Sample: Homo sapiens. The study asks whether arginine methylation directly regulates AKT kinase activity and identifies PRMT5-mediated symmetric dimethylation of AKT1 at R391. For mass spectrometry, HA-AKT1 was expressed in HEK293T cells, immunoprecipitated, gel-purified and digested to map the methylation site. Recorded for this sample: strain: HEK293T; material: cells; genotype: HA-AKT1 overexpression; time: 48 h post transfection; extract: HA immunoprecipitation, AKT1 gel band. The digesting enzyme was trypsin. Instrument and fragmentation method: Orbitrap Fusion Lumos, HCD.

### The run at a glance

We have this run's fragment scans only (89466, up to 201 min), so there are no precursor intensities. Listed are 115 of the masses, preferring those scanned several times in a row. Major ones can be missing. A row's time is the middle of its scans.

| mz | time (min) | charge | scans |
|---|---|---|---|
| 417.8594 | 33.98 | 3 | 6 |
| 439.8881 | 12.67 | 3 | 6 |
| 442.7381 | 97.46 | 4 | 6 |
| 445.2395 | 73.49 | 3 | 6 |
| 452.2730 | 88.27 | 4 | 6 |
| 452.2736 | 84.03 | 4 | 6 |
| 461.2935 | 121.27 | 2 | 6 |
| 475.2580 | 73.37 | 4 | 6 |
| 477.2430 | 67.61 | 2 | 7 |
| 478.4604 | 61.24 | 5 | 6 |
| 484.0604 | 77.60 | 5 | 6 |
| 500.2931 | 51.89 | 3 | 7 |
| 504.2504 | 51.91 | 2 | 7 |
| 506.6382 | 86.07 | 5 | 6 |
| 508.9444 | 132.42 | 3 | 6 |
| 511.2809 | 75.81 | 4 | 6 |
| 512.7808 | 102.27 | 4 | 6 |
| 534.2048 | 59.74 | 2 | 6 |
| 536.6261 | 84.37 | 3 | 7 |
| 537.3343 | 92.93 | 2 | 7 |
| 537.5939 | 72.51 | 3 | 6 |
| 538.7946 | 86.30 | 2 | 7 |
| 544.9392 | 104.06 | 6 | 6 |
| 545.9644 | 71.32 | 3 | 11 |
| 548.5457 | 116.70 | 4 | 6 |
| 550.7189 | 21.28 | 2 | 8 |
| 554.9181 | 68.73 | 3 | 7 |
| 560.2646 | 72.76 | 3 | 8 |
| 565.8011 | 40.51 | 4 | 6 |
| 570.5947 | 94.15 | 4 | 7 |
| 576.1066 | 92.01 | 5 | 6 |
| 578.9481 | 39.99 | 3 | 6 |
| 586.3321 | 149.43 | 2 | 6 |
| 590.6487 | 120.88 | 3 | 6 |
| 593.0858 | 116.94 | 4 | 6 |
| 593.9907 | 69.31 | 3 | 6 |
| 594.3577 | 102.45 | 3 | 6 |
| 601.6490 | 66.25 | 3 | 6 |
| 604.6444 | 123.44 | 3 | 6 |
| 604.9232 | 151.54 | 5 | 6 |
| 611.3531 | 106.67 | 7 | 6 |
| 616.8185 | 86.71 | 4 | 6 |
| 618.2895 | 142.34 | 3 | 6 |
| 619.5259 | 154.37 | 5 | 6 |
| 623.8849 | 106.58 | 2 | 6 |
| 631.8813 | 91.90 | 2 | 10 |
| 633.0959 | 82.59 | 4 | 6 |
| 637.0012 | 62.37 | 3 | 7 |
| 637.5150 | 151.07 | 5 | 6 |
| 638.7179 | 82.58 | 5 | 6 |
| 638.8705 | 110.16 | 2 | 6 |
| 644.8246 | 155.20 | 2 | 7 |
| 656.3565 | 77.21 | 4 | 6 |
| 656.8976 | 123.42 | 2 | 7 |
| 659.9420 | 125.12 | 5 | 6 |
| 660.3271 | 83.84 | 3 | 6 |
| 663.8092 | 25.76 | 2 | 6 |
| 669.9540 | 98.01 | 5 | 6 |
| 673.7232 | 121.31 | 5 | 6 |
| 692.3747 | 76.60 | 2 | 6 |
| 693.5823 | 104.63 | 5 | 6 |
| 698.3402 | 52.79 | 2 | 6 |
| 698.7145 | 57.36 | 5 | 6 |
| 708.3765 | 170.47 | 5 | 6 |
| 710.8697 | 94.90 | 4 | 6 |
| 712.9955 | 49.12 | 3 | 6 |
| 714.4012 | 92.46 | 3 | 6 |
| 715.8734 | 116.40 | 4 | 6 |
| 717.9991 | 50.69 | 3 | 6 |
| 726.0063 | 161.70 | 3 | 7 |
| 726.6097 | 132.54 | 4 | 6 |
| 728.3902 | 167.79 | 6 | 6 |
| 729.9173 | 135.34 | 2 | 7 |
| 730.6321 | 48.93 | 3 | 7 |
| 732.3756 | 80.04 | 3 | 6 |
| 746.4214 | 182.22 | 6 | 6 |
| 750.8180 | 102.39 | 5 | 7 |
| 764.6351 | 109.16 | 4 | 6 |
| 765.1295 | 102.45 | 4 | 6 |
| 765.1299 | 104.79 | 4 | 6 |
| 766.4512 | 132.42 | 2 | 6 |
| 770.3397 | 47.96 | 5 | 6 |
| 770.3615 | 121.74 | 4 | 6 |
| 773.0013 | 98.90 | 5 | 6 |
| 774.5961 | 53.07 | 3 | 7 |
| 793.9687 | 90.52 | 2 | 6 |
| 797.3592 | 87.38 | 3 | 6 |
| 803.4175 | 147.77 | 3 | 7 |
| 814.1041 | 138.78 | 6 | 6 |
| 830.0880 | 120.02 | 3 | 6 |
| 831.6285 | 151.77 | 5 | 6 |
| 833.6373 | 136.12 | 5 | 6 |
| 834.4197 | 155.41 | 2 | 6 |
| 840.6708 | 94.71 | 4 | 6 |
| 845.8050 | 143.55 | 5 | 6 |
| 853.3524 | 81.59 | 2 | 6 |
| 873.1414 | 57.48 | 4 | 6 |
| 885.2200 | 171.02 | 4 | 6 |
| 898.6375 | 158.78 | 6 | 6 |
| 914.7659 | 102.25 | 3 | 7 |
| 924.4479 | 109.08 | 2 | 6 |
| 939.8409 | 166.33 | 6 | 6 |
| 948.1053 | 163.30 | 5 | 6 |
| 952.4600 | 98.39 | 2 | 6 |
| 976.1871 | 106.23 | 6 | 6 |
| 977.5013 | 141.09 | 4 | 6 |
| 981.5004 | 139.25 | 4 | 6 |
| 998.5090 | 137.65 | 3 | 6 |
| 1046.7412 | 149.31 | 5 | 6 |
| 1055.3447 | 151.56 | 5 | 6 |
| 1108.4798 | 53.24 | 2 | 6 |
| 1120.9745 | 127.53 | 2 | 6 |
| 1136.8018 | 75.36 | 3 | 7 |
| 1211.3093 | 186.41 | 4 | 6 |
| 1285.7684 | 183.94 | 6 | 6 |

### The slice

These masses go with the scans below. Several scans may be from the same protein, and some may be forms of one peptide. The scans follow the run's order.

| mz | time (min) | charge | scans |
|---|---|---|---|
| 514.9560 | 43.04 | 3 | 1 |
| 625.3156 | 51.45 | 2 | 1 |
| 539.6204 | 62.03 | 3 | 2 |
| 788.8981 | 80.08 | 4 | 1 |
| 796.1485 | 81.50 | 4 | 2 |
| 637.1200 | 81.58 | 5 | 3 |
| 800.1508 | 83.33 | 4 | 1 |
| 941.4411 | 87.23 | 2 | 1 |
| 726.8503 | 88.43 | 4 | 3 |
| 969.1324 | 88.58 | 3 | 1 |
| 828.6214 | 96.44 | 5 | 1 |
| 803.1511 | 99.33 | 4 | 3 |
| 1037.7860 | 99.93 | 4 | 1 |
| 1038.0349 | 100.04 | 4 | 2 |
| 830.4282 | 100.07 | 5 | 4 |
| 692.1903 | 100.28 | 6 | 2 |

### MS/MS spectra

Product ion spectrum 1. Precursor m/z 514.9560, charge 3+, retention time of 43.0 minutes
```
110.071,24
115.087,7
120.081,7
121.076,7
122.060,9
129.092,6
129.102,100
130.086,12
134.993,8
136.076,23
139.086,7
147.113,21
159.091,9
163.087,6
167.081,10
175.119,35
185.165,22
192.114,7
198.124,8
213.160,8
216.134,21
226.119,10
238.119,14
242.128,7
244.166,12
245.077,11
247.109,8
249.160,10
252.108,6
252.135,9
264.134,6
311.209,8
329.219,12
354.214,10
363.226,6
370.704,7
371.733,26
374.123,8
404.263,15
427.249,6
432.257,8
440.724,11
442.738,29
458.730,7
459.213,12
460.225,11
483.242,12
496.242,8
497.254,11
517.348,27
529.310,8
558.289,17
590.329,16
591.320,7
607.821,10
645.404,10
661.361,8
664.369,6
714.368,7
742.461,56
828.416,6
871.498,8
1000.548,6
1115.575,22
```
Peptide matches:
- SKLVDEEPQLTKR (99%)
Protein: ATP-binding cassette sub-family F member 2 (ABCF2, Q9UG63)
Peak identities:
- 175.119: y1+
- 198.124: b2-H2O+
- 216.134: b2+
- 311.209: b3-H2O+
- 329.219: b3+
- 363.226: y6-NH3++
- 371.733: y6++
- 374.123: internal-DEE
- 404.263: y3+
- 427.249: y7-H2O++
- 440.724: b8-H2O++
- 517.348: y4+
- 558.289: y9++
- 607.821: y10++
- 645.404: y5+
- 664.369: y11++
- 742.461: y6+
- 871.498: y7+
- 1000.548: y8+
- 1115.575: y9+

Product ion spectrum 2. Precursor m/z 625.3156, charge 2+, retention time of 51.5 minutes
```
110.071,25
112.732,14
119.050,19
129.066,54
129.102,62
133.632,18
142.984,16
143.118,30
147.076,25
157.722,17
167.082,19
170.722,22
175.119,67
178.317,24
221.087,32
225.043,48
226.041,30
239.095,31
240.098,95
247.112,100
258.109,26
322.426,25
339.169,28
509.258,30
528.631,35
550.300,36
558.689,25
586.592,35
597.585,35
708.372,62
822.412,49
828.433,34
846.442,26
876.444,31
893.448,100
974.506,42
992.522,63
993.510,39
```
Peptide matches:
- EQVANSAFVER (99%)
Protein: Heat shock protein HSP 90-beta (HSP90AB1, P08238) (or a close relative)
Peak identities:
- 175.119: y1+
- 240.098: b2-H2O+
- 258.109: b2+
- 339.169: b3-H2O+
- 550.300: y4+
- 708.372: y6+
- 822.412: y7+
- 893.448: y8+
- 974.506: y9-H2O+
- 992.522: y9+

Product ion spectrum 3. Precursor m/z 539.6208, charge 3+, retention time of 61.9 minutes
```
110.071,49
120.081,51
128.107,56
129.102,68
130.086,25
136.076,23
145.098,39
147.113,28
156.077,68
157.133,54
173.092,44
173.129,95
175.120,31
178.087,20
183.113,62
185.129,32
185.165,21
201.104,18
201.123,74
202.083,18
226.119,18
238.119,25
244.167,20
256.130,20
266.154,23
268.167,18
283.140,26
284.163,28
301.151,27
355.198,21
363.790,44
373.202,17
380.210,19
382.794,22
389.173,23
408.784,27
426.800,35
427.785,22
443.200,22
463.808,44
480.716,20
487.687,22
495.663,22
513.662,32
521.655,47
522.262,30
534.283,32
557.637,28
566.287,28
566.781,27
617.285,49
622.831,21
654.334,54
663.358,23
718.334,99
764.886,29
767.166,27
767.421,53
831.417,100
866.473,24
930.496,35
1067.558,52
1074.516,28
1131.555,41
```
Peptide matches:
- VTTALGGSVLTGRTM(+15.99)H (99%)
Protein: GATOR2 complex protein WDR24 (WDR24, Q96S15)
Peak identities:
- 110.071: Imm-H
- 156.077: y1+
- 173.129: a2+
- 183.113: b2-H2O+
- 201.123: b2+
- 202.083: internal-GGS
- 284.163: b3-H2O+
- 301.151: internal-GGSV
- 355.198: b4-H2O+
- 373.202: b4+
- 534.283: y11-CH4SO++
- 566.287: y11++
- 617.285: y5+
- 622.831: y12++
- 654.334: y6-CH4SO+
- 718.334: y6+
- 767.421: y7-CH4SO+
- 831.417: y7+
- 930.496: y8+
- 1067.558: y11-CH4SO+
- 1074.516: y10+
- 1131.555: y11+

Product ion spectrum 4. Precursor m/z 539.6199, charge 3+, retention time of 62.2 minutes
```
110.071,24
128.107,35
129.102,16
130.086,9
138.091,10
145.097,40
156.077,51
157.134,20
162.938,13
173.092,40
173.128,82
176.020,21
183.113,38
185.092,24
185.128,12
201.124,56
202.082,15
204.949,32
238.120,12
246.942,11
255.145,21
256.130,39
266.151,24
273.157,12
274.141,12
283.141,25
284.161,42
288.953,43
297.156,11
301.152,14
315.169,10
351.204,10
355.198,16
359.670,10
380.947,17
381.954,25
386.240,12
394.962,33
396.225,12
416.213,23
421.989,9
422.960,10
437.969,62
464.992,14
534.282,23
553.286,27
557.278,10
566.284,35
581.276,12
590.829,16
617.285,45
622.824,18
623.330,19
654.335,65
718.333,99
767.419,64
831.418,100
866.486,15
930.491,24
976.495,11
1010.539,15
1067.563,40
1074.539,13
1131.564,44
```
The same precursor as scan 3 and at about the same time. Shared peaks include scan 3's y5+, y6+, y7+, y8+, y10+, y11+, y11++ and y12++.
Peptide matches:
- VTTALGGSVLTGRTM(+15.99)H (99%)
Protein: GATOR2 complex protein WDR24 (WDR24, Q96S15)
Peak identities:
- 110.071: Imm-H
- 145.097: internal-TA-CO
- 156.077: y1+
- 157.134: internal-AL-CO
- 173.092: internal-TA
- 173.128: a2+
- 183.113: b2-H2O+
- 185.128: internal-AL
- 201.124: b2+
- 202.082: internal-GGS
- 256.130: internal-TTA-H2O
- 274.141: internal-TTA
- 284.161: b3-H2O+
- 301.152: internal-GGSV
- 315.169: internal-LGGS
- 355.198: b4-H2O+
- 359.670: y6++
- 416.213: y7++
- 534.282: y11-CH4SO++
- 553.286: y5-CH4SO+
- 557.278: y11-H2O++
- 566.284: y11++
- 590.829: y12-CH4SO++
- 617.285: y5+
- 622.824: y12++
- 623.330: y12++ isotope
- 654.335: y6-CH4SO+
- 718.333: y6+
- 767.419: y7-CH4SO+
- 831.418: y7+
- 866.486: y8-CH4SO+
- 930.491: y8+
- 1010.539: y10-CH4SO+
- 1067.563: y11-CH4SO+
- 1074.539: y10+
- 1131.564: y11+

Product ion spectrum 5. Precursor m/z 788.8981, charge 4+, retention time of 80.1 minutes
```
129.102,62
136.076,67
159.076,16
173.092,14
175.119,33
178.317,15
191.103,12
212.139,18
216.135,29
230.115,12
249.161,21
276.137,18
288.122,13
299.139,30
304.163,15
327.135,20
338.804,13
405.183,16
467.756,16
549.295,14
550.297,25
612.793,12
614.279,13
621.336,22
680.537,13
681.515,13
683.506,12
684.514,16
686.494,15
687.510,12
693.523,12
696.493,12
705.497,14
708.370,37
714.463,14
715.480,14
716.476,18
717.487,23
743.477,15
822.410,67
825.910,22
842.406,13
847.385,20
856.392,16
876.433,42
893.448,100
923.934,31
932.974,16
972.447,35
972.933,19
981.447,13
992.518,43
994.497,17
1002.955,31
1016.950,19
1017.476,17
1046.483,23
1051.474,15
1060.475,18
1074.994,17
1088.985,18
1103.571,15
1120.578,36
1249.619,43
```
Relative to scan 2, this peptide measures about 1902.95 Da heavier. Recurring here: scan 2's y1+, y4+, y6+, y7+, y8+ and y9+.
Peptide matches:
- M(+15.99)KETQKSIYYITGESKEQVANSAFVER (99%)
Protein: Heat shock protein HSP 90-beta (HSP90AB1, P08238)
Peak identities:
- 136.076: Imm-Y
- 159.076: internal-TG
- 175.119: y1+
- 212.139: b2-CH4SO+
- 216.135: internal-KS
- 230.115: internal-TQ
- 276.137: b2+
- 299.139: internal-YY-CO
- 304.163: y2+
- 327.135: internal-YY
- 405.183: b3+
- 550.297: y4+
- 621.336: y5+
- 708.370: y6+
- 822.410: y7+
- 825.910: y15++
- 876.433: y16++
- 893.448: y8+
- 932.974: y17++
- 992.518: y9+
- 1120.578: y10+
- 1249.619: y11+

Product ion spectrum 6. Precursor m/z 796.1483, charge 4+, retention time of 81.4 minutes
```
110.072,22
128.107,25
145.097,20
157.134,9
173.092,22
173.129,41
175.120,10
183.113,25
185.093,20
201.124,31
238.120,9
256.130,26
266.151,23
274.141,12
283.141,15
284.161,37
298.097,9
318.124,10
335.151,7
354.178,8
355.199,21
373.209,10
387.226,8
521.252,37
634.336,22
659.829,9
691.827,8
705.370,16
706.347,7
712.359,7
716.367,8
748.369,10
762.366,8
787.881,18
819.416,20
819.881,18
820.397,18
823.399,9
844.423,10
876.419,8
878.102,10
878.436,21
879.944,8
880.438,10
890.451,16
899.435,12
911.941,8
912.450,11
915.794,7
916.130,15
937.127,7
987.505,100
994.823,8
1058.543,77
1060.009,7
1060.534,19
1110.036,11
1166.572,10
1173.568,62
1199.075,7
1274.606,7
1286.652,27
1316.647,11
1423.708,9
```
Peptide matches:
- VTTALGGSVLTGRTM(+15.99)HC(+57.02)HLDAPANAISVC(+57.02)R (98%)
Protein: GATOR2 complex protein WDR24 (WDR24, Q96S15)
Peak identities:
- 110.072: Imm-H
- 145.097: internal-TA-CO
- 173.092: internal-TA
- 173.129: a2+
- 175.120: y1+
- 183.113: b2-H2O+
- 201.124: b2+
- 256.130: internal-TTA-H2O
- 274.141: internal-TTA
- 283.141: internal-PAN
- 284.161: b3-H2O+
- 298.097: internal-HC(+57.02)
- 318.124: y2-NH3+
- 335.151: y2+
- 354.178: internal-APAN
- 355.199: b4-H2O+
- 373.209: b4+
- 387.226: internal-TTAL
- 521.252: y4+
- 634.336: y5+
- 705.370: y6+
- 712.359: y13++
- 819.416: y7+
- 879.944: b17++
- 880.438: y24+++
- 890.451: y8+
- 899.435: y25+++
- 937.127: y26+++
- 987.505: y9+
- 1058.543: y10+
- 1173.568: y11+
- 1286.652: y12+
- 1423.708: y13+

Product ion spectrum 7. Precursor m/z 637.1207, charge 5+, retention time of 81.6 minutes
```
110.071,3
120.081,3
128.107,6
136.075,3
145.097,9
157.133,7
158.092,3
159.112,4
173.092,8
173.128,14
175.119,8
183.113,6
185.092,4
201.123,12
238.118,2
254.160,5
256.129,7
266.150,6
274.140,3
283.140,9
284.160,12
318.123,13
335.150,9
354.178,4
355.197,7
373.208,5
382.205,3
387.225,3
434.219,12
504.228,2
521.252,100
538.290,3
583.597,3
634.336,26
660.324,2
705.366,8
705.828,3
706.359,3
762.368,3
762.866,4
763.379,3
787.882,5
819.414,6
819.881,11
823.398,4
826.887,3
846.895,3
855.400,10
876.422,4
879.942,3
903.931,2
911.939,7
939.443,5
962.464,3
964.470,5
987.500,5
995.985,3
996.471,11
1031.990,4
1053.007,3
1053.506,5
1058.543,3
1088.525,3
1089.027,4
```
The same neutral mass as scan 6, in a different charge state and at about the same time. Shared peaks include scan 6's y1+, y2+, y4+, y5+, y6+, y7+, y9+ and y10+.
Peptide matches:
- VTTALGGSVLTGRTM(+15.99)HC(+57.02)HLDAPANAISVC(+57.02)R (90%)
Protein: GATOR2 complex protein WDR24 (WDR24, Q96S15)
Peak identities:
- 110.071: Imm-H
- 145.097: internal-TA-CO
- 158.092: y1-NH3+
- 173.092: internal-TA
- 173.128: a2+
- 175.119: y1+
- 183.113: b2-H2O+
- 201.123: b2+
- 256.129: internal-TTA-H2O
- 274.140: internal-TTA
- 283.140: internal-PAN
- 284.160: b3-H2O+
- 318.123: y2-NH3+
- 335.150: y2+
- 354.178: internal-APAN
- 355.197: b4-H2O+
- 373.208: b4+
- 387.225: internal-TTAL
- 434.219: y3+
- 504.228: y4-NH3+
- 521.252: y4+
- 634.336: y5+
- 705.366: y6+
- 819.414: y7+
- 879.942: b17++
- 987.500: y9+
- 1053.506: b20-H2O++
- 1058.543: y10+
- 1089.027: b21-H2O++

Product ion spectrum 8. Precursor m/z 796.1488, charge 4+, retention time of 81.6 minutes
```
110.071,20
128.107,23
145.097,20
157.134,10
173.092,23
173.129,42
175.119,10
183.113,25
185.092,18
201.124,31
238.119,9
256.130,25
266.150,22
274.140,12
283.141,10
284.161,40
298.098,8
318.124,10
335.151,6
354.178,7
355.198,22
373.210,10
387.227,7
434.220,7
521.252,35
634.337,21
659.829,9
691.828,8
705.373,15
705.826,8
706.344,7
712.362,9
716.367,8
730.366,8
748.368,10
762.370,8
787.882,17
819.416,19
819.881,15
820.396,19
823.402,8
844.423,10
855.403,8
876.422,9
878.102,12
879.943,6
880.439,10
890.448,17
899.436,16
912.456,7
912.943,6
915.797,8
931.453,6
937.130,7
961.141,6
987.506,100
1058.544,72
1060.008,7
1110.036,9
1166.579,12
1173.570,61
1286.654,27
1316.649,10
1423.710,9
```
The same neutral mass as scan 7, in a different charge state and at about the same time. Recurring here: that scan's y2+, y3+, y4+, y5+, y6+, y7+, y9+ and y10+.
Peptide matches:
- VTTALGGSVLTGRTM(+15.99)HC(+57.02)HLDAPANAISVC(+57.02)R (98%)
Protein: GATOR2 complex protein WDR24 (WDR24, Q96S15)
Peak identities:
- 110.071: Imm-H
- 145.097: internal-TA-CO
- 173.092: internal-TA
- 173.129: a2+
- 175.119: y1+
- 183.113: b2-H2O+
- 201.124: b2+
- 256.130: internal-TTA-H2O
- 274.140: internal-TTA
- 283.141: internal-PAN
- 284.161: b3-H2O+
- 298.098: internal-HC(+57.02)
- 318.124: y2-NH3+
- 335.151: y2+
- 354.178: internal-APAN
- 355.198: b4-H2O+
- 373.210: b4+
- 387.227: internal-TTAL
- 434.220: y3+
- 521.252: y4+
- 634.337: y5+
- 705.373: y6+
- 712.362: y13++
- 819.416: y7+
- 879.943: b17++
- 880.439: b17++ isotope
- 890.448: y8+
- 899.436: y25+++
- 937.130: y26+++
- 987.506: y9+
- 1058.544: y10+
- 1173.570: y11+
- 1286.654: y12+
- 1423.710: y13+

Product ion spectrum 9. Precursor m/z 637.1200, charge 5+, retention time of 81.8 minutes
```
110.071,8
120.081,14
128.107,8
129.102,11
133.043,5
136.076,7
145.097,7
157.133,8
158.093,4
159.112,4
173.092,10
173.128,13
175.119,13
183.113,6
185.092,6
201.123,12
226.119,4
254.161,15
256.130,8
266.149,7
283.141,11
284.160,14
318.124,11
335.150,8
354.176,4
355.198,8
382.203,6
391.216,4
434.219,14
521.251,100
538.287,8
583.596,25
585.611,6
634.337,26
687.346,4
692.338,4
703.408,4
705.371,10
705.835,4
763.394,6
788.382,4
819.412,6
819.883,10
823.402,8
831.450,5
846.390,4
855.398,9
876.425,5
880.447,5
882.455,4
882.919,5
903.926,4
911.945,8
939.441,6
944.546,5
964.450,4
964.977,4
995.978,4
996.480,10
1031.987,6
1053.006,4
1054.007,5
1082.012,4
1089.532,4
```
Same neutral mass as scan 6, in a different charge state and at about the same time. Shared peaks include scan 6's b2+, y1+, y2+, y4+, y5+, y6+ and y7+.
Peptide matches:
- VTTALGGSVLTGRTM(+15.99)HC(+57.02)HLDAPANAISVC(+57.02)R (90%)
Protein: GATOR2 complex protein WDR24 (WDR24, Q96S15)
Peak identities:
- 110.071: Imm-H
- 133.043: Imm-C(cam)
- 145.097: internal-TA-CO
- 158.093: y1-NH3+
- 173.092: internal-TA
- 173.128: a2+
- 175.119: y1+
- 183.113: b2-H2O+
- 201.123: b2+
- 283.141: internal-PAN
- 284.160: b3-H2O+
- 318.124: y2-NH3+
- 335.150: y2+
- 354.176: internal-APAN
- 355.198: b4-H2O+
- 434.219: y3+
- 521.251: y4+
- 634.337: y5+
- 705.371: y6+
- 819.412: y7+
- 1054.007: b20-NH3++
- 1089.532: b21-NH3++

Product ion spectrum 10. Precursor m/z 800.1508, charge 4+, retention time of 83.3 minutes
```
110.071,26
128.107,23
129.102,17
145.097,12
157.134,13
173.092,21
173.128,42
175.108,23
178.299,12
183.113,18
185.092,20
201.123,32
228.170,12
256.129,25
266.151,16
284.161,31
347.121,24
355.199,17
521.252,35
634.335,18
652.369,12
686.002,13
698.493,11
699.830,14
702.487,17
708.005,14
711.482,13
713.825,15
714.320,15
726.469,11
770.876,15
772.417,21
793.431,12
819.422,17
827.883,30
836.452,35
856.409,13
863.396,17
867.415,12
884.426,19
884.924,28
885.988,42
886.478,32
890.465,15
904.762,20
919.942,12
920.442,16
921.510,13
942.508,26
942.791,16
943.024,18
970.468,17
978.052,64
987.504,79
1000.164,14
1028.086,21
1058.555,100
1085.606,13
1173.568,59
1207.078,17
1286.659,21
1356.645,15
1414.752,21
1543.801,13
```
Peptide matches:
- VTTALGGSVLTGRTM(+15.99)H(+15.99)C(+57.02)HLDAPANAISVC(+57.02)R (20%)
- VTTALGGSVLTGRTM(+15.99)HC(+57.02)H(+15.99)LDAPANAISVC(+57.02)R (15%)
Protein: GATOR2 complex protein WDR24 (WDR24, Q96S15), if the peptide is right
Peak identities for the first candidate:
- 110.071: Imm-H
- 173.128: a2+
- 183.113: b2-H2O+
- 201.123: b2+
- 284.161: b3-H2O+
- 355.199: b4-H2O+
- 521.252: y4+
- 634.335: y5+
- 714.320: y18+++
- 819.422: y7+
- 890.465: y8+
- 904.762: y25+++
- 970.468: y9-NH3+
- 987.504: y9+
- 1058.555: y10+
- 1173.568: y11+
- 1286.659: y12+
- 1356.645: y25++

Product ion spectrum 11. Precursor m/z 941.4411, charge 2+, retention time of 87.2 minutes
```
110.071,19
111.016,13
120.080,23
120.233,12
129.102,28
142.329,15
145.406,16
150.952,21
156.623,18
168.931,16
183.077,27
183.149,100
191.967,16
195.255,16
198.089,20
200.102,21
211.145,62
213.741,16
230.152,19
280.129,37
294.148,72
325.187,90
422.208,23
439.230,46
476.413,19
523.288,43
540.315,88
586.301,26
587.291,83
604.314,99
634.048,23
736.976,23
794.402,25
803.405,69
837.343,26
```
Peptide matches: no confident match

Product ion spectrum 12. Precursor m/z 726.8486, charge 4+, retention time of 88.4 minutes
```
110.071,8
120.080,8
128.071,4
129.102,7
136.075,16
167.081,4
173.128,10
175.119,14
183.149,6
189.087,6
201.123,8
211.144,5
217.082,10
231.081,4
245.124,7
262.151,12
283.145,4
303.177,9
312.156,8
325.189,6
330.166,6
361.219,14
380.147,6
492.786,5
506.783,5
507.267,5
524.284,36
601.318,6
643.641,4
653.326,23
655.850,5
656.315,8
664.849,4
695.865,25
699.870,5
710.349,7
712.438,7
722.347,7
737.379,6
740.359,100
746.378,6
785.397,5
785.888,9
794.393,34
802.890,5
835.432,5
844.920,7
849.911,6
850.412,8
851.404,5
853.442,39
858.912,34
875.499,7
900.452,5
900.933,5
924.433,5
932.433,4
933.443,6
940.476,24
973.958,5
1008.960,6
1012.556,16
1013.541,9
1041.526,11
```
Peptide matches:
- LSELLRYHTSQSGDEM(+15.99)TSLSEYVSR (99%)
Protein: Heat shock protein HSP 90-beta (HSP90AB1, P08238)
Peak identities:
- 110.071: Imm-H
- 136.075: Imm-Y
- 173.128: a2+
- 175.119: y1+
- 189.087: internal-TS
- 201.123: b2+
- 217.082: internal-SE
- 245.124: y2-NH3+
- 262.151: y2+
- 312.156: b3-H2O+
- 330.166: b3+
- 361.219: y3+
- 380.147: internal-SEY
- 506.783: b8++
- 524.284: y4+
- 653.326: y5+
- 655.850: b11-H2O++
- 664.849: b11++
- 712.438: b6+
- 722.347: b19+++
- 740.359: y6+
- 785.888: b14-NH3++
- 794.393: b14++
- 835.432: y7-H2O+
- 849.911: b15-H2O++
- 850.412: b15-H2O++ isotope
- 853.442: y7+
- 858.912: b15++
- 875.499: b7+
- 932.433: b16++
- 940.476: y8+
- 973.958: b17-H2O++
- 1012.556: b8+
- 1041.526: y9+

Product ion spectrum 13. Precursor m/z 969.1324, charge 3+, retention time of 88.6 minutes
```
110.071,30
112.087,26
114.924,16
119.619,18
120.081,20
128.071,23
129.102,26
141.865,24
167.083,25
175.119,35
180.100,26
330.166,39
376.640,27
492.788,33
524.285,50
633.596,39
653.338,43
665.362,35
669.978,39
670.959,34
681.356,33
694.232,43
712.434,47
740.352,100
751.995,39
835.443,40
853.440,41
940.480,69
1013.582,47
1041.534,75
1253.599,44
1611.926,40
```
Peptide matches:
- LSELLRYHTSQSGDEM(+15.99)TSLSEYVSR as its M+1 isotope (85%)
Protein: Heat shock protein HSP 90-beta (HSP90AB1, P08238)
Peak identities:
- 110.071: Imm-H
- 112.087: Imm-R-NH3
- 175.119: y1+
- 330.166: b3+
- 524.285: y4+
- 712.434: b6+
- 740.352: y6+
- 835.443: y7-H2O+
- 853.440: y7+
- 940.480: y8+
- 1041.534: y9+
- 1253.599: y11-CH4SO+

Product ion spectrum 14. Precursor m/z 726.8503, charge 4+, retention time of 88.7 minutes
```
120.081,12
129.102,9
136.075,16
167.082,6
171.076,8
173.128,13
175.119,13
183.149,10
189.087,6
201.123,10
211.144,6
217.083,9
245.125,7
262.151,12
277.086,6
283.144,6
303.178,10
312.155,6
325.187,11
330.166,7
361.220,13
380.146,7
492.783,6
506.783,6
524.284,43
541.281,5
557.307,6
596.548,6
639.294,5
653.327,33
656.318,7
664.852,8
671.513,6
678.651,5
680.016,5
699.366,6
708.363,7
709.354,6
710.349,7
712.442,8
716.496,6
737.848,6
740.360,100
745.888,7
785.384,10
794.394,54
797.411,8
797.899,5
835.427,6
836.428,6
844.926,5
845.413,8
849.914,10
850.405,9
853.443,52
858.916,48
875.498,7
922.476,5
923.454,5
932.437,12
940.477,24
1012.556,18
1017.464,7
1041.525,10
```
The same precursor as scan 12 and at about the same time. The peaks in common include that scan's y2+, y3+, y4+, y5+, y6+, y7+, y8+ and y9+.
Peptide matches:
- LSELLRYHTSQSGDEM(+15.99)TSLSEYVSR (99%)
Protein: Heat shock protein HSP 90-beta (HSP90AB1, P08238)
Peak identities:
- 136.075: Imm-Y
- 171.076: internal-TS-H2O
- 173.128: a2+
- 175.119: y1+
- 189.087: internal-TS
- 201.123: b2+
- 217.083: internal-SE
- 245.125: y2-NH3+
- 262.151: y2+
- 277.086: internal-EM(+15.99)
- 312.155: b3-H2O+
- 330.166: b3+
- 361.220: y3+
- 380.146: internal-SEY
- 506.783: b8++
- 524.284: y4+
- 557.307: b9++
- 653.327: y5+
- 664.852: b11++
- 699.366: b12-H2O++
- 708.363: b12++
- 712.442: b6+
- 740.360: y6+
- 785.384: b14-H2O++
- 794.394: b14++
- 835.427: y7-H2O+
- 836.428: y7-H2O+ isotope
- 849.914: b15-H2O++
- 850.405: b15-NH3++
- 853.443: y7+
- 858.916: b15++
- 875.498: b7+
- 923.454: y8-NH3+
- 932.437: b16++
- 940.477: y8+
- 1012.556: b8+
- 1017.464: b18-H2O++
- 1041.525: y9+

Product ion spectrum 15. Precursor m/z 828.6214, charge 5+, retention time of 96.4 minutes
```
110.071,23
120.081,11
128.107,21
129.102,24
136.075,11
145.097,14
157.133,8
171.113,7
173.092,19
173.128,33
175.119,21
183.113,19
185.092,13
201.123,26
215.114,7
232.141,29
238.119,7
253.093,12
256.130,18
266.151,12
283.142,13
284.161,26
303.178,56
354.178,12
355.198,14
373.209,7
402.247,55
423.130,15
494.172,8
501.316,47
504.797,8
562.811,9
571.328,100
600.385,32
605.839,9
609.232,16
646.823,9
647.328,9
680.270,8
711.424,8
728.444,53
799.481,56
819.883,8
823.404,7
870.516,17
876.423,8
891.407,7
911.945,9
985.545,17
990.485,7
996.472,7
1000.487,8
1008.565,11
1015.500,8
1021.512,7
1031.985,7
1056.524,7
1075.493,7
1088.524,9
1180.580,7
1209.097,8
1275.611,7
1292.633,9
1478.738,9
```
Peptide matches:
- VTTALGGSVLTGRTM(+15.99)HC(+57.02)HLDAPANAISVC(+47.98)RDAAQVVVAGR (35%)
Protein: GATOR2 complex protein WDR24 (WDR24, Q96S15), if the peptide is right
Peak identities:
- 110.071: Imm-H
- 145.097: internal-TA-CO
- 171.113: internal-LG
- 173.092: internal-TA
- 173.128: a2+
- 175.119: y1+
- 183.113: b2-H2O+
- 201.123: b2+
- 215.114: y2-NH3+
- 232.141: y2+
- 283.142: internal-PAN
- 284.161: b3-H2O+
- 303.178: y3+
- 354.178: internal-APAN
- 355.198: b4-H2O+
- 373.209: b4+
- 402.247: y4+
- 423.130: internal-C(+47.98)RD
- 501.316: y5+
- 562.811: y11-NH3++
- 571.328: y11++
- 600.385: y6+
- 646.823: y12++
- 647.328: y12++ isotope
- 711.424: y7-NH3+
- 728.444: y7+
- 799.481: y8+
- 870.516: y9+
- 985.545: y10+
- 1275.611: y12-NH3+
- 1292.633: y12+
- 1478.738: y14+

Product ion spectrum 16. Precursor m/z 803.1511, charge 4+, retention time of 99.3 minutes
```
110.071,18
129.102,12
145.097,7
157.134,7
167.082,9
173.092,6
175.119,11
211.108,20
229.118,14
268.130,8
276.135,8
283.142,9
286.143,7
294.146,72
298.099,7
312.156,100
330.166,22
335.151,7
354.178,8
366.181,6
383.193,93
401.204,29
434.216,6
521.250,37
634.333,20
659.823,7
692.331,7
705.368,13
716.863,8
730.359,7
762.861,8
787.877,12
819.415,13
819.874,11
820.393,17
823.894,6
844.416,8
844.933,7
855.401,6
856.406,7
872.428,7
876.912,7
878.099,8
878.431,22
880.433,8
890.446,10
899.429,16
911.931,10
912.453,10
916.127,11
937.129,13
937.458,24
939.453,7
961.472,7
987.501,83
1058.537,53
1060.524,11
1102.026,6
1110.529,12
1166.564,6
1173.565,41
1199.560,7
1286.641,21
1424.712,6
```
Against scan 7, this peptide measures about 28.01 Da heavier. Recurring here: that scan's y2+, y3+, y4+, y5+, y6+, y7+, y9+ and y10+.
Peptide matches:
- (+27.99)-VTTALGGSVLTGRTM(+15.99)HC(+57.02)HLDAPANAISVC(+57.02)R (85%)
Protein: GATOR2 complex protein WDR24 (WDR24, Q96S15)
Peak identities:
- 110.071: Imm-H
- 145.097: internal-TA-CO
- 173.092: internal-TA
- 175.119: y1+
- 211.108: b2-H2O+
- 229.118: b2+
- 283.142: internal-PAN
- 298.099: internal-HC(+57.02)
- 312.156: b3-H2O+
- 330.166: b3+
- 335.151: y2+
- 354.178: internal-APAN
- 383.193: b4-H2O+
- 401.204: b4+
- 434.216: y3+
- 521.250: y4+
- 634.333: y5+
- 705.368: y6+
- 819.415: y7+
- 872.428: y8-H2O+
- 880.433: y24+++
- 890.446: y8+
- 899.429: y25+++
- 937.129: y26+++
- 937.458: y26+++ isotope
- 987.501: y9+
- 1058.537: y10+
- 1173.565: y11+
- 1286.641: y12+

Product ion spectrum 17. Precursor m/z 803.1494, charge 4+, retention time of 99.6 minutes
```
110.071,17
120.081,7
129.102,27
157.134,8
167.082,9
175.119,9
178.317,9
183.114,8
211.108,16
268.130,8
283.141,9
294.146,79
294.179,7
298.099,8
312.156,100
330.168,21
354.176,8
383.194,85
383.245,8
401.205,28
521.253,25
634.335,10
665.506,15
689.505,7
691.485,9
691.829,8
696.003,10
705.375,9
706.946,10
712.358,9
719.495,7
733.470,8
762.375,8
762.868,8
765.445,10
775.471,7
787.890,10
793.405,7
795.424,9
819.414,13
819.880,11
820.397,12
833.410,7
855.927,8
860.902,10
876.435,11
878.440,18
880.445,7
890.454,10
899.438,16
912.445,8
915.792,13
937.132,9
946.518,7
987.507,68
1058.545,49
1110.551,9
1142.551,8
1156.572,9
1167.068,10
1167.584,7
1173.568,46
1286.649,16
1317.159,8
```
Same precursor as scan 16 and at about the same time. Shared peaks include scan 16's y7+, y8+, y9+, y10+, y11+, y12+, y25+++ and y26+++.
Peptide matches:
- (+27.99)-VTTALGGSVLTGRTM(+15.99)HC(+57.02)HLDAPANAISVC(+57.02)R (90%)
Protein: GATOR2 complex protein WDR24 (WDR24, Q96S15)
Peak identities:
- 110.071: Imm-H
- 175.119: y1+
- 211.108: b2-H2O+
- 283.141: internal-PAN
- 298.099: internal-HC(+57.02)
- 312.156: b3-H2O+
- 330.168: b3+
- 354.176: internal-APAN
- 383.194: b4-H2O+
- 401.205: b4+
- 521.253: y4+
- 634.335: y5+
- 705.375: y6+
- 712.358: y13++
- 819.414: y7+
- 860.902: y15++
- 890.454: y8+
- 899.438: y25+++
- 937.132: y26+++
- 987.507: y9+
- 1058.545: y10+
- 1173.568: y11+
- 1286.649: y12+

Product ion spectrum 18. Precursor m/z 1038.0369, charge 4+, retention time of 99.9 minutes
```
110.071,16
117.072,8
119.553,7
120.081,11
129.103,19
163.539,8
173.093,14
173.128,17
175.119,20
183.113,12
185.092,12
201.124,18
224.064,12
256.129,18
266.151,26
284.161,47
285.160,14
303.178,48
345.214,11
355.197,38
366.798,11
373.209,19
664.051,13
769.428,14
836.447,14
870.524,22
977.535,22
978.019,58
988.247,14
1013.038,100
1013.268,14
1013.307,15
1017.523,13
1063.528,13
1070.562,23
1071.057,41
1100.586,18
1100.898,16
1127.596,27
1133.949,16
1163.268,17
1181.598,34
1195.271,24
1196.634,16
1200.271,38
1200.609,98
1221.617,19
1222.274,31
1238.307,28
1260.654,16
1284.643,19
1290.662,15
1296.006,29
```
Peptide matches:
- VTTALGGSVLTGRTM(+15.99)HC(+57.02)HLDAPANAISVC(+57.02)RDAAQVVVAGR as its M+1 isotope (80%)
Protein: GATOR2 complex protein WDR24 (WDR24, Q96S15), if the peptide is right
Peak identities:
- 110.071: Imm-H
- 173.128: a2+
- 175.119: y1+
- 183.113: b2-H2O+
- 201.124: b2+
- 284.161: b3-H2O+
- 303.178: y3+
- 345.214: a4+
- 355.197: b4-H2O+
- 373.209: b4+
- 836.447: y16++
- 870.524: y9+
- 977.535: y19++
- 1013.038: y20++
- 1070.562: y21++
- 1071.057: y21++ isotope
- 1221.617: y35+++
- 1284.643: y12-NH3+

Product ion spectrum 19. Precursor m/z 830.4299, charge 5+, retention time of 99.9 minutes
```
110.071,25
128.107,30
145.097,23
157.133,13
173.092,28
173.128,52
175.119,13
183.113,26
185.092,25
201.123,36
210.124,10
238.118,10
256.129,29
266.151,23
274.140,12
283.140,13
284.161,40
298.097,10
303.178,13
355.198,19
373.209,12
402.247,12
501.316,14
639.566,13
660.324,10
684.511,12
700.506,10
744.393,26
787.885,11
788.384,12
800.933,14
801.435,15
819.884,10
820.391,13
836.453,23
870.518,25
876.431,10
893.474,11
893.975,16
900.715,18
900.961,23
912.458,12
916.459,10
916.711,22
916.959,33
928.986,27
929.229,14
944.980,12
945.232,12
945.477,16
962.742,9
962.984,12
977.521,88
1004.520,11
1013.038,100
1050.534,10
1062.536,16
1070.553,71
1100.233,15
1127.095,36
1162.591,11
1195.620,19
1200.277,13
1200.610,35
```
Compared with scan 7, this peptide measures about 966.55 Da heavier. Recurring here: scan 7's b2+, b4+ and y1+.
Peptide matches:
- VTTALGGSVLTGRTM(+15.99)HC(+57.02)HLDAPANAISVC(+57.02)RDAAQVVVAGR (90%)
Protein: GATOR2 complex protein WDR24 (WDR24, Q96S15)
Peak identities:
- 110.071: Imm-H
- 145.097: internal-TA-CO
- 173.092: internal-TA
- 173.128: a2+
- 175.119: y1+
- 183.113: b2-H2O+
- 201.123: b2+
- 256.129: internal-TTA-H2O
- 274.140: internal-TTA
- 283.140: internal-PAN
- 284.161: b3-H2O+
- 298.097: internal-HC(+57.02)
- 303.178: y3+
- 355.198: b4-H2O+
- 373.209: b4+
- 402.247: y4+
- 501.316: y5+
- 744.393: y14++
- 800.933: y15++
- 801.435: y15++ isotope
- 836.453: y16++
- 870.518: y9+
- 893.474: y17++
- 893.975: y17++ isotope
- 928.986: y18++
- 977.521: y19++
- 1004.520: y20-NH3++
- 1013.038: y20++
- 1070.553: y21++
- 1127.095: y22++
- 1195.620: y23++

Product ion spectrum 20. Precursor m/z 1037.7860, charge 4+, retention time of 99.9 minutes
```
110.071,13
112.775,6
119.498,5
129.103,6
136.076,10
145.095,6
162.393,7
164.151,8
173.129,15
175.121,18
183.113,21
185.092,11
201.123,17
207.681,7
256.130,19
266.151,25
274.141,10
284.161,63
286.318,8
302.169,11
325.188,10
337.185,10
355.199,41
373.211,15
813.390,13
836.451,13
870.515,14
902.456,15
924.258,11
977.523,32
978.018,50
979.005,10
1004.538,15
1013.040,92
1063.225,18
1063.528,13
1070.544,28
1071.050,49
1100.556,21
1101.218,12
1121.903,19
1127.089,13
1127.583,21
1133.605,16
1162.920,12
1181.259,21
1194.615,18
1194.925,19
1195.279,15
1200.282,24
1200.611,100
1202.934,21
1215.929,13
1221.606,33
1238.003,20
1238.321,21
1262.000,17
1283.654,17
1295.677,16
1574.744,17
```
The same neutral mass as scan 19, at another charge and at about the same time. Shared peaks include that scan's b4+, y1+, y9+, y16++, y19++, y20++, y21++ and y22++.
Peptide matches:
- VTTALGGSVLTGRTM(+15.99)HC(+57.02)HLDAPANAISVC(+57.02)RDAAQVVVAGR (90%)
Protein: GATOR2 complex protein WDR24 (WDR24, Q96S15)
Peak identities:
- 110.071: Imm-H
- 173.129: a2+
- 175.121: y1+
- 183.113: b2-H2O+
- 201.123: b2+
- 256.130: internal-TTA-H2O
- 274.141: internal-TTA
- 284.161: b3-H2O+
- 302.169: b3+
- 355.199: b4-H2O+
- 373.211: b4+
- 836.451: y16++
- 870.515: y9+
- 977.523: y19++
- 978.018: y19++ isotope
- 1004.538: y20-NH3++
- 1013.040: y20++
- 1070.544: y21++
- 1071.050: y21++ isotope
- 1127.089: y22++
- 1127.583: y22++ isotope
- 1221.606: y35+++
- 1283.654: y12-H2O+
- 1574.744: y29++

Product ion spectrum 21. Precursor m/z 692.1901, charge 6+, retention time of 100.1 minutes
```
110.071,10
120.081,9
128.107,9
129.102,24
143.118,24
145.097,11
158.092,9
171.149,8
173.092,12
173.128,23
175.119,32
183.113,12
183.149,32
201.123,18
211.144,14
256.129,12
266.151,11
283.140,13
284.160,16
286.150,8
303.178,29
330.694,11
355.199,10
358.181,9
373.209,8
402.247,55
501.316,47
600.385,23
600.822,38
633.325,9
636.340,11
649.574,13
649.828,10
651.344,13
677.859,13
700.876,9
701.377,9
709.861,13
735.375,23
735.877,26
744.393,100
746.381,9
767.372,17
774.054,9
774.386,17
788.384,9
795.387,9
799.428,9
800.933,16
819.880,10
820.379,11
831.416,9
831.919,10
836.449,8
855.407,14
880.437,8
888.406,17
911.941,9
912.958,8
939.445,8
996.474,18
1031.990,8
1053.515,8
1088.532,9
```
The same neutral mass as scan 19, in a different charge state and at about the same time. Recurring here: scan 19's b4+, y1+, y3+, y4+, y5+, y14++, y15++ and y16++.
Peptide matches:
- VTTALGGSVLTGRTM(+15.99)HC(+57.02)HLDAPANAISVC(+57.02)RDAAQVVVAGR (90%)
Protein: GATOR2 complex protein WDR24 (WDR24, Q96S15)
Peak identities:
- 110.071: Imm-H
- 145.097: internal-TA-CO
- 158.092: y1-NH3+
- 173.092: internal-TA
- 173.128: a2+
- 175.119: y1+
- 183.113: b2-H2O+
- 201.123: b2+
- 283.140: internal-PAN
- 284.160: b3-H2O+
- 286.150: y3-NH3+
- 303.178: y3+
- 355.199: b4-H2O+
- 373.209: b4+
- 402.247: y4+
- 501.316: y5+
- 600.385: y6+
- 651.344: y12++
- 700.876: y13++
- 701.377: y13++ isotope
- 735.877: y14-NH3++
- 744.393: y14++
- 788.384: b23+++
- 800.933: y15++
- 836.449: y16++
- 1053.515: b20-H2O++

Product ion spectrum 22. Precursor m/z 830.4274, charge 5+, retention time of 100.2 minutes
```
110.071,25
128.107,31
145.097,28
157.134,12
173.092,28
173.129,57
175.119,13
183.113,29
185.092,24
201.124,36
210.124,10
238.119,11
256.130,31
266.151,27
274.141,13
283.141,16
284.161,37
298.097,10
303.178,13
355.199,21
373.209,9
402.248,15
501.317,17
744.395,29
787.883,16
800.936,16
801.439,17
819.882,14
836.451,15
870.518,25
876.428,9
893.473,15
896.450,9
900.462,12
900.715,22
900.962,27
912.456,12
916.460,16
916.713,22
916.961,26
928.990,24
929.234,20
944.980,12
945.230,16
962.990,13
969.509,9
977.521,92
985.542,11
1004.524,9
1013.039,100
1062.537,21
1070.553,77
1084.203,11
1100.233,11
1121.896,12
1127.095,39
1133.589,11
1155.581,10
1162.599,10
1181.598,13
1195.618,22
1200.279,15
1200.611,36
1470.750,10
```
Same neutral mass as scan 21, in a different charge state and at about the same time. Recurring here: scan 21's b4+, y1+, y3+, y4+, y5+, y14++, y15++ and y16++.
Peptide matches:
- VTTALGGSVLTGRTM(+15.99)HC(+57.02)HLDAPANAISVC(+57.02)RDAAQVVVAGR (90%)
Protein: GATOR2 complex protein WDR24 (WDR24, Q96S15)
Peak identities:
- 110.071: Imm-H
- 145.097: internal-TA-CO
- 173.092: internal-TA
- 173.129: a2+
- 175.119: y1+
- 183.113: b2-H2O+
- 201.124: b2+
- 256.130: internal-TTA-H2O
- 274.141: internal-TTA
- 283.141: internal-PAN
- 284.161: b3-H2O+
- 298.097: internal-HC(+57.02)
- 303.178: y3+
- 355.199: b4-H2O+
- 373.209: b4+
- 402.248: y4+
- 501.317: y5+
- 744.395: y14++
- 800.936: y15++
- 801.439: y15++ isotope
- 836.451: y16++
- 870.518: y9+
- 893.473: y17++
- 896.450: y25+++
- 928.990: y18++
- 977.521: y19++
- 985.542: y10+
- 1004.524: y20-NH3++
- 1013.039: y20++
- 1070.553: y21++
- 1127.095: y22++
- 1195.618: y23++
- 1470.750: y14-NH3+

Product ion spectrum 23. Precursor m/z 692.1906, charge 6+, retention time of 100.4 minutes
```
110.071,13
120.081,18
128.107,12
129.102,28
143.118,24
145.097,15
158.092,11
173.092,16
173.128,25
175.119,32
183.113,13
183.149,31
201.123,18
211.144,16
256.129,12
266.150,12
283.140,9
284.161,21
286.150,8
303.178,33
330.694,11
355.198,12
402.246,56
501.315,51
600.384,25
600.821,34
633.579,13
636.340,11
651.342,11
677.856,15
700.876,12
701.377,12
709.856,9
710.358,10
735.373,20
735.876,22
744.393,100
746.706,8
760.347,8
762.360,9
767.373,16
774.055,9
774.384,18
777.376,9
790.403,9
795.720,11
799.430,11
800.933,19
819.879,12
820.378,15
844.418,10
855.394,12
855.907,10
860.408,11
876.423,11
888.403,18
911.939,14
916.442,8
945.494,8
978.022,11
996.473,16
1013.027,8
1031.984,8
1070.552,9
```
The same neutral mass as scan 22, in a different charge state and at about the same time. Shared peaks include scan 22's b2+, y1+, y3+, y4+, y5+, y14++, y15++ and y21++.
Peptide matches:
- VTTALGGSVLTGRTM(+15.99)HC(+57.02)HLDAPANAISVC(+57.02)RDAAQVVVAGR (90%)
Protein: GATOR2 complex protein WDR24 (WDR24, Q96S15)
Peak identities:
- 110.071: Imm-H
- 145.097: internal-TA-CO
- 158.092: y1-NH3+
- 173.092: internal-TA
- 173.128: a2+
- 175.119: y1+
- 183.113: b2-H2O+
- 201.123: b2+
- 283.140: internal-PAN
- 284.161: b3-H2O+
- 286.150: y3-NH3+
- 303.178: y3+
- 355.198: b4-H2O+
- 402.246: y4+
- 501.315: y5+
- 600.384: y6+
- 651.342: y12++
- 700.876: y13++
- 701.377: y13++ isotope
- 735.876: y14-NH3++
- 744.393: y14++
- 800.933: y15++
- 1070.552: y21++

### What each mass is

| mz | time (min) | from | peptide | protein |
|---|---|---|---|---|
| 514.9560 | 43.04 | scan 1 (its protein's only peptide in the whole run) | SKLVDEEPQLTKR | ABCF2 (rests on one peptide) |
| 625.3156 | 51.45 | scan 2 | EQVANSAFVER | HSP90AB1 (or a close relative) |
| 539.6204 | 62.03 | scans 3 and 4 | VTTALGGSVLTGRTM(+15.99)H | WDR24 |
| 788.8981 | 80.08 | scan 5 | M(+15.99)KETQKSIYYITGESKEQVANSAFVER | HSP90AB1 |
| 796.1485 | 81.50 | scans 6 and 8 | VTTALGGSVLTGRTM(+15.99)HC(+57.02)HLDAPANAISVC(+57.02)R | WDR24 |
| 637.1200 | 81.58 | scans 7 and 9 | VTTALGGSVLTGRTM(+15.99)HC(+57.02)HLDAPANAISVC(+57.02)R | WDR24 |
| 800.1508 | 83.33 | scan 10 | VTTALGGSVLTGRTM(+15.99)H(+15.99)C(+57.02)HLDAPANAISVC(+57.02)R (only a guess) | WDR24, if the peptide is right |
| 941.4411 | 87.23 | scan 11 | unknown | - |
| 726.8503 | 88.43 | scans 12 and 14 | LSELLRYHTSQSGDEM(+15.99)TSLSEYVSR | HSP90AB1 |
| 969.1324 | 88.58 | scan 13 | LSELLRYHTSQSGDEM(+15.99)TSLSEYVSR as its M+1 isotope | HSP90AB1 |
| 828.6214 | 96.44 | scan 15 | VTTALGGSVLTGRTM(+15.99)HC(+57.02)HLDAPANAISVC(+47.98)RDAAQVVVAGR (only a guess) | WDR24, if the peptide is right |
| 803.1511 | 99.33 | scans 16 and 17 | (+27.99)-VTTALGGSVLTGRTM(+15.99)HC(+57.02)HLDAPANAISVC(+57.02)R | WDR24 |
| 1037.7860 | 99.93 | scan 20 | VTTALGGSVLTGRTM(+15.99)HC(+57.02)HLDAPANAISVC(+57.02)RDAAQVVVAGR | WDR24 |
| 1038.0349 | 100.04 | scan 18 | VTTALGGSVLTGRTM(+15.99)HC(+57.02)HLDAPANAISVC(+57.02)RDAAQVVVAGR as its M+1 isotope (uncertain) | WDR24, if the peptide is right |
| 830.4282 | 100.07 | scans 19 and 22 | VTTALGGSVLTGRTM(+15.99)HC(+57.02)HLDAPANAISVC(+57.02)RDAAQVVVAGR | WDR24 |
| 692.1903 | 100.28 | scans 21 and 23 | VTTALGGSVLTGRTM(+15.99)HC(+57.02)HLDAPANAISVC(+57.02)RDAAQVVVAGR | WDR24 |

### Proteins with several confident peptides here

- Scans 2, 5, 12, 13 and 14: 3 peptides of Heat shock protein HSP 90-beta (HSP90AB1, P08238). These scans cover residues 451-502 of its 724 residues. 1 of the peptides could also come from a close relative.
- Scans 3, 4, 6, 7, 8, 9, 16, 17, 19, 20, 21, 22 and 23: 3 peptides of GATOR2 complex protein WDR24 (WDR24, Q96S15). These scans cover residues 7-46 of its 790 residues. Scans 10, 15 and 18 may belong here too.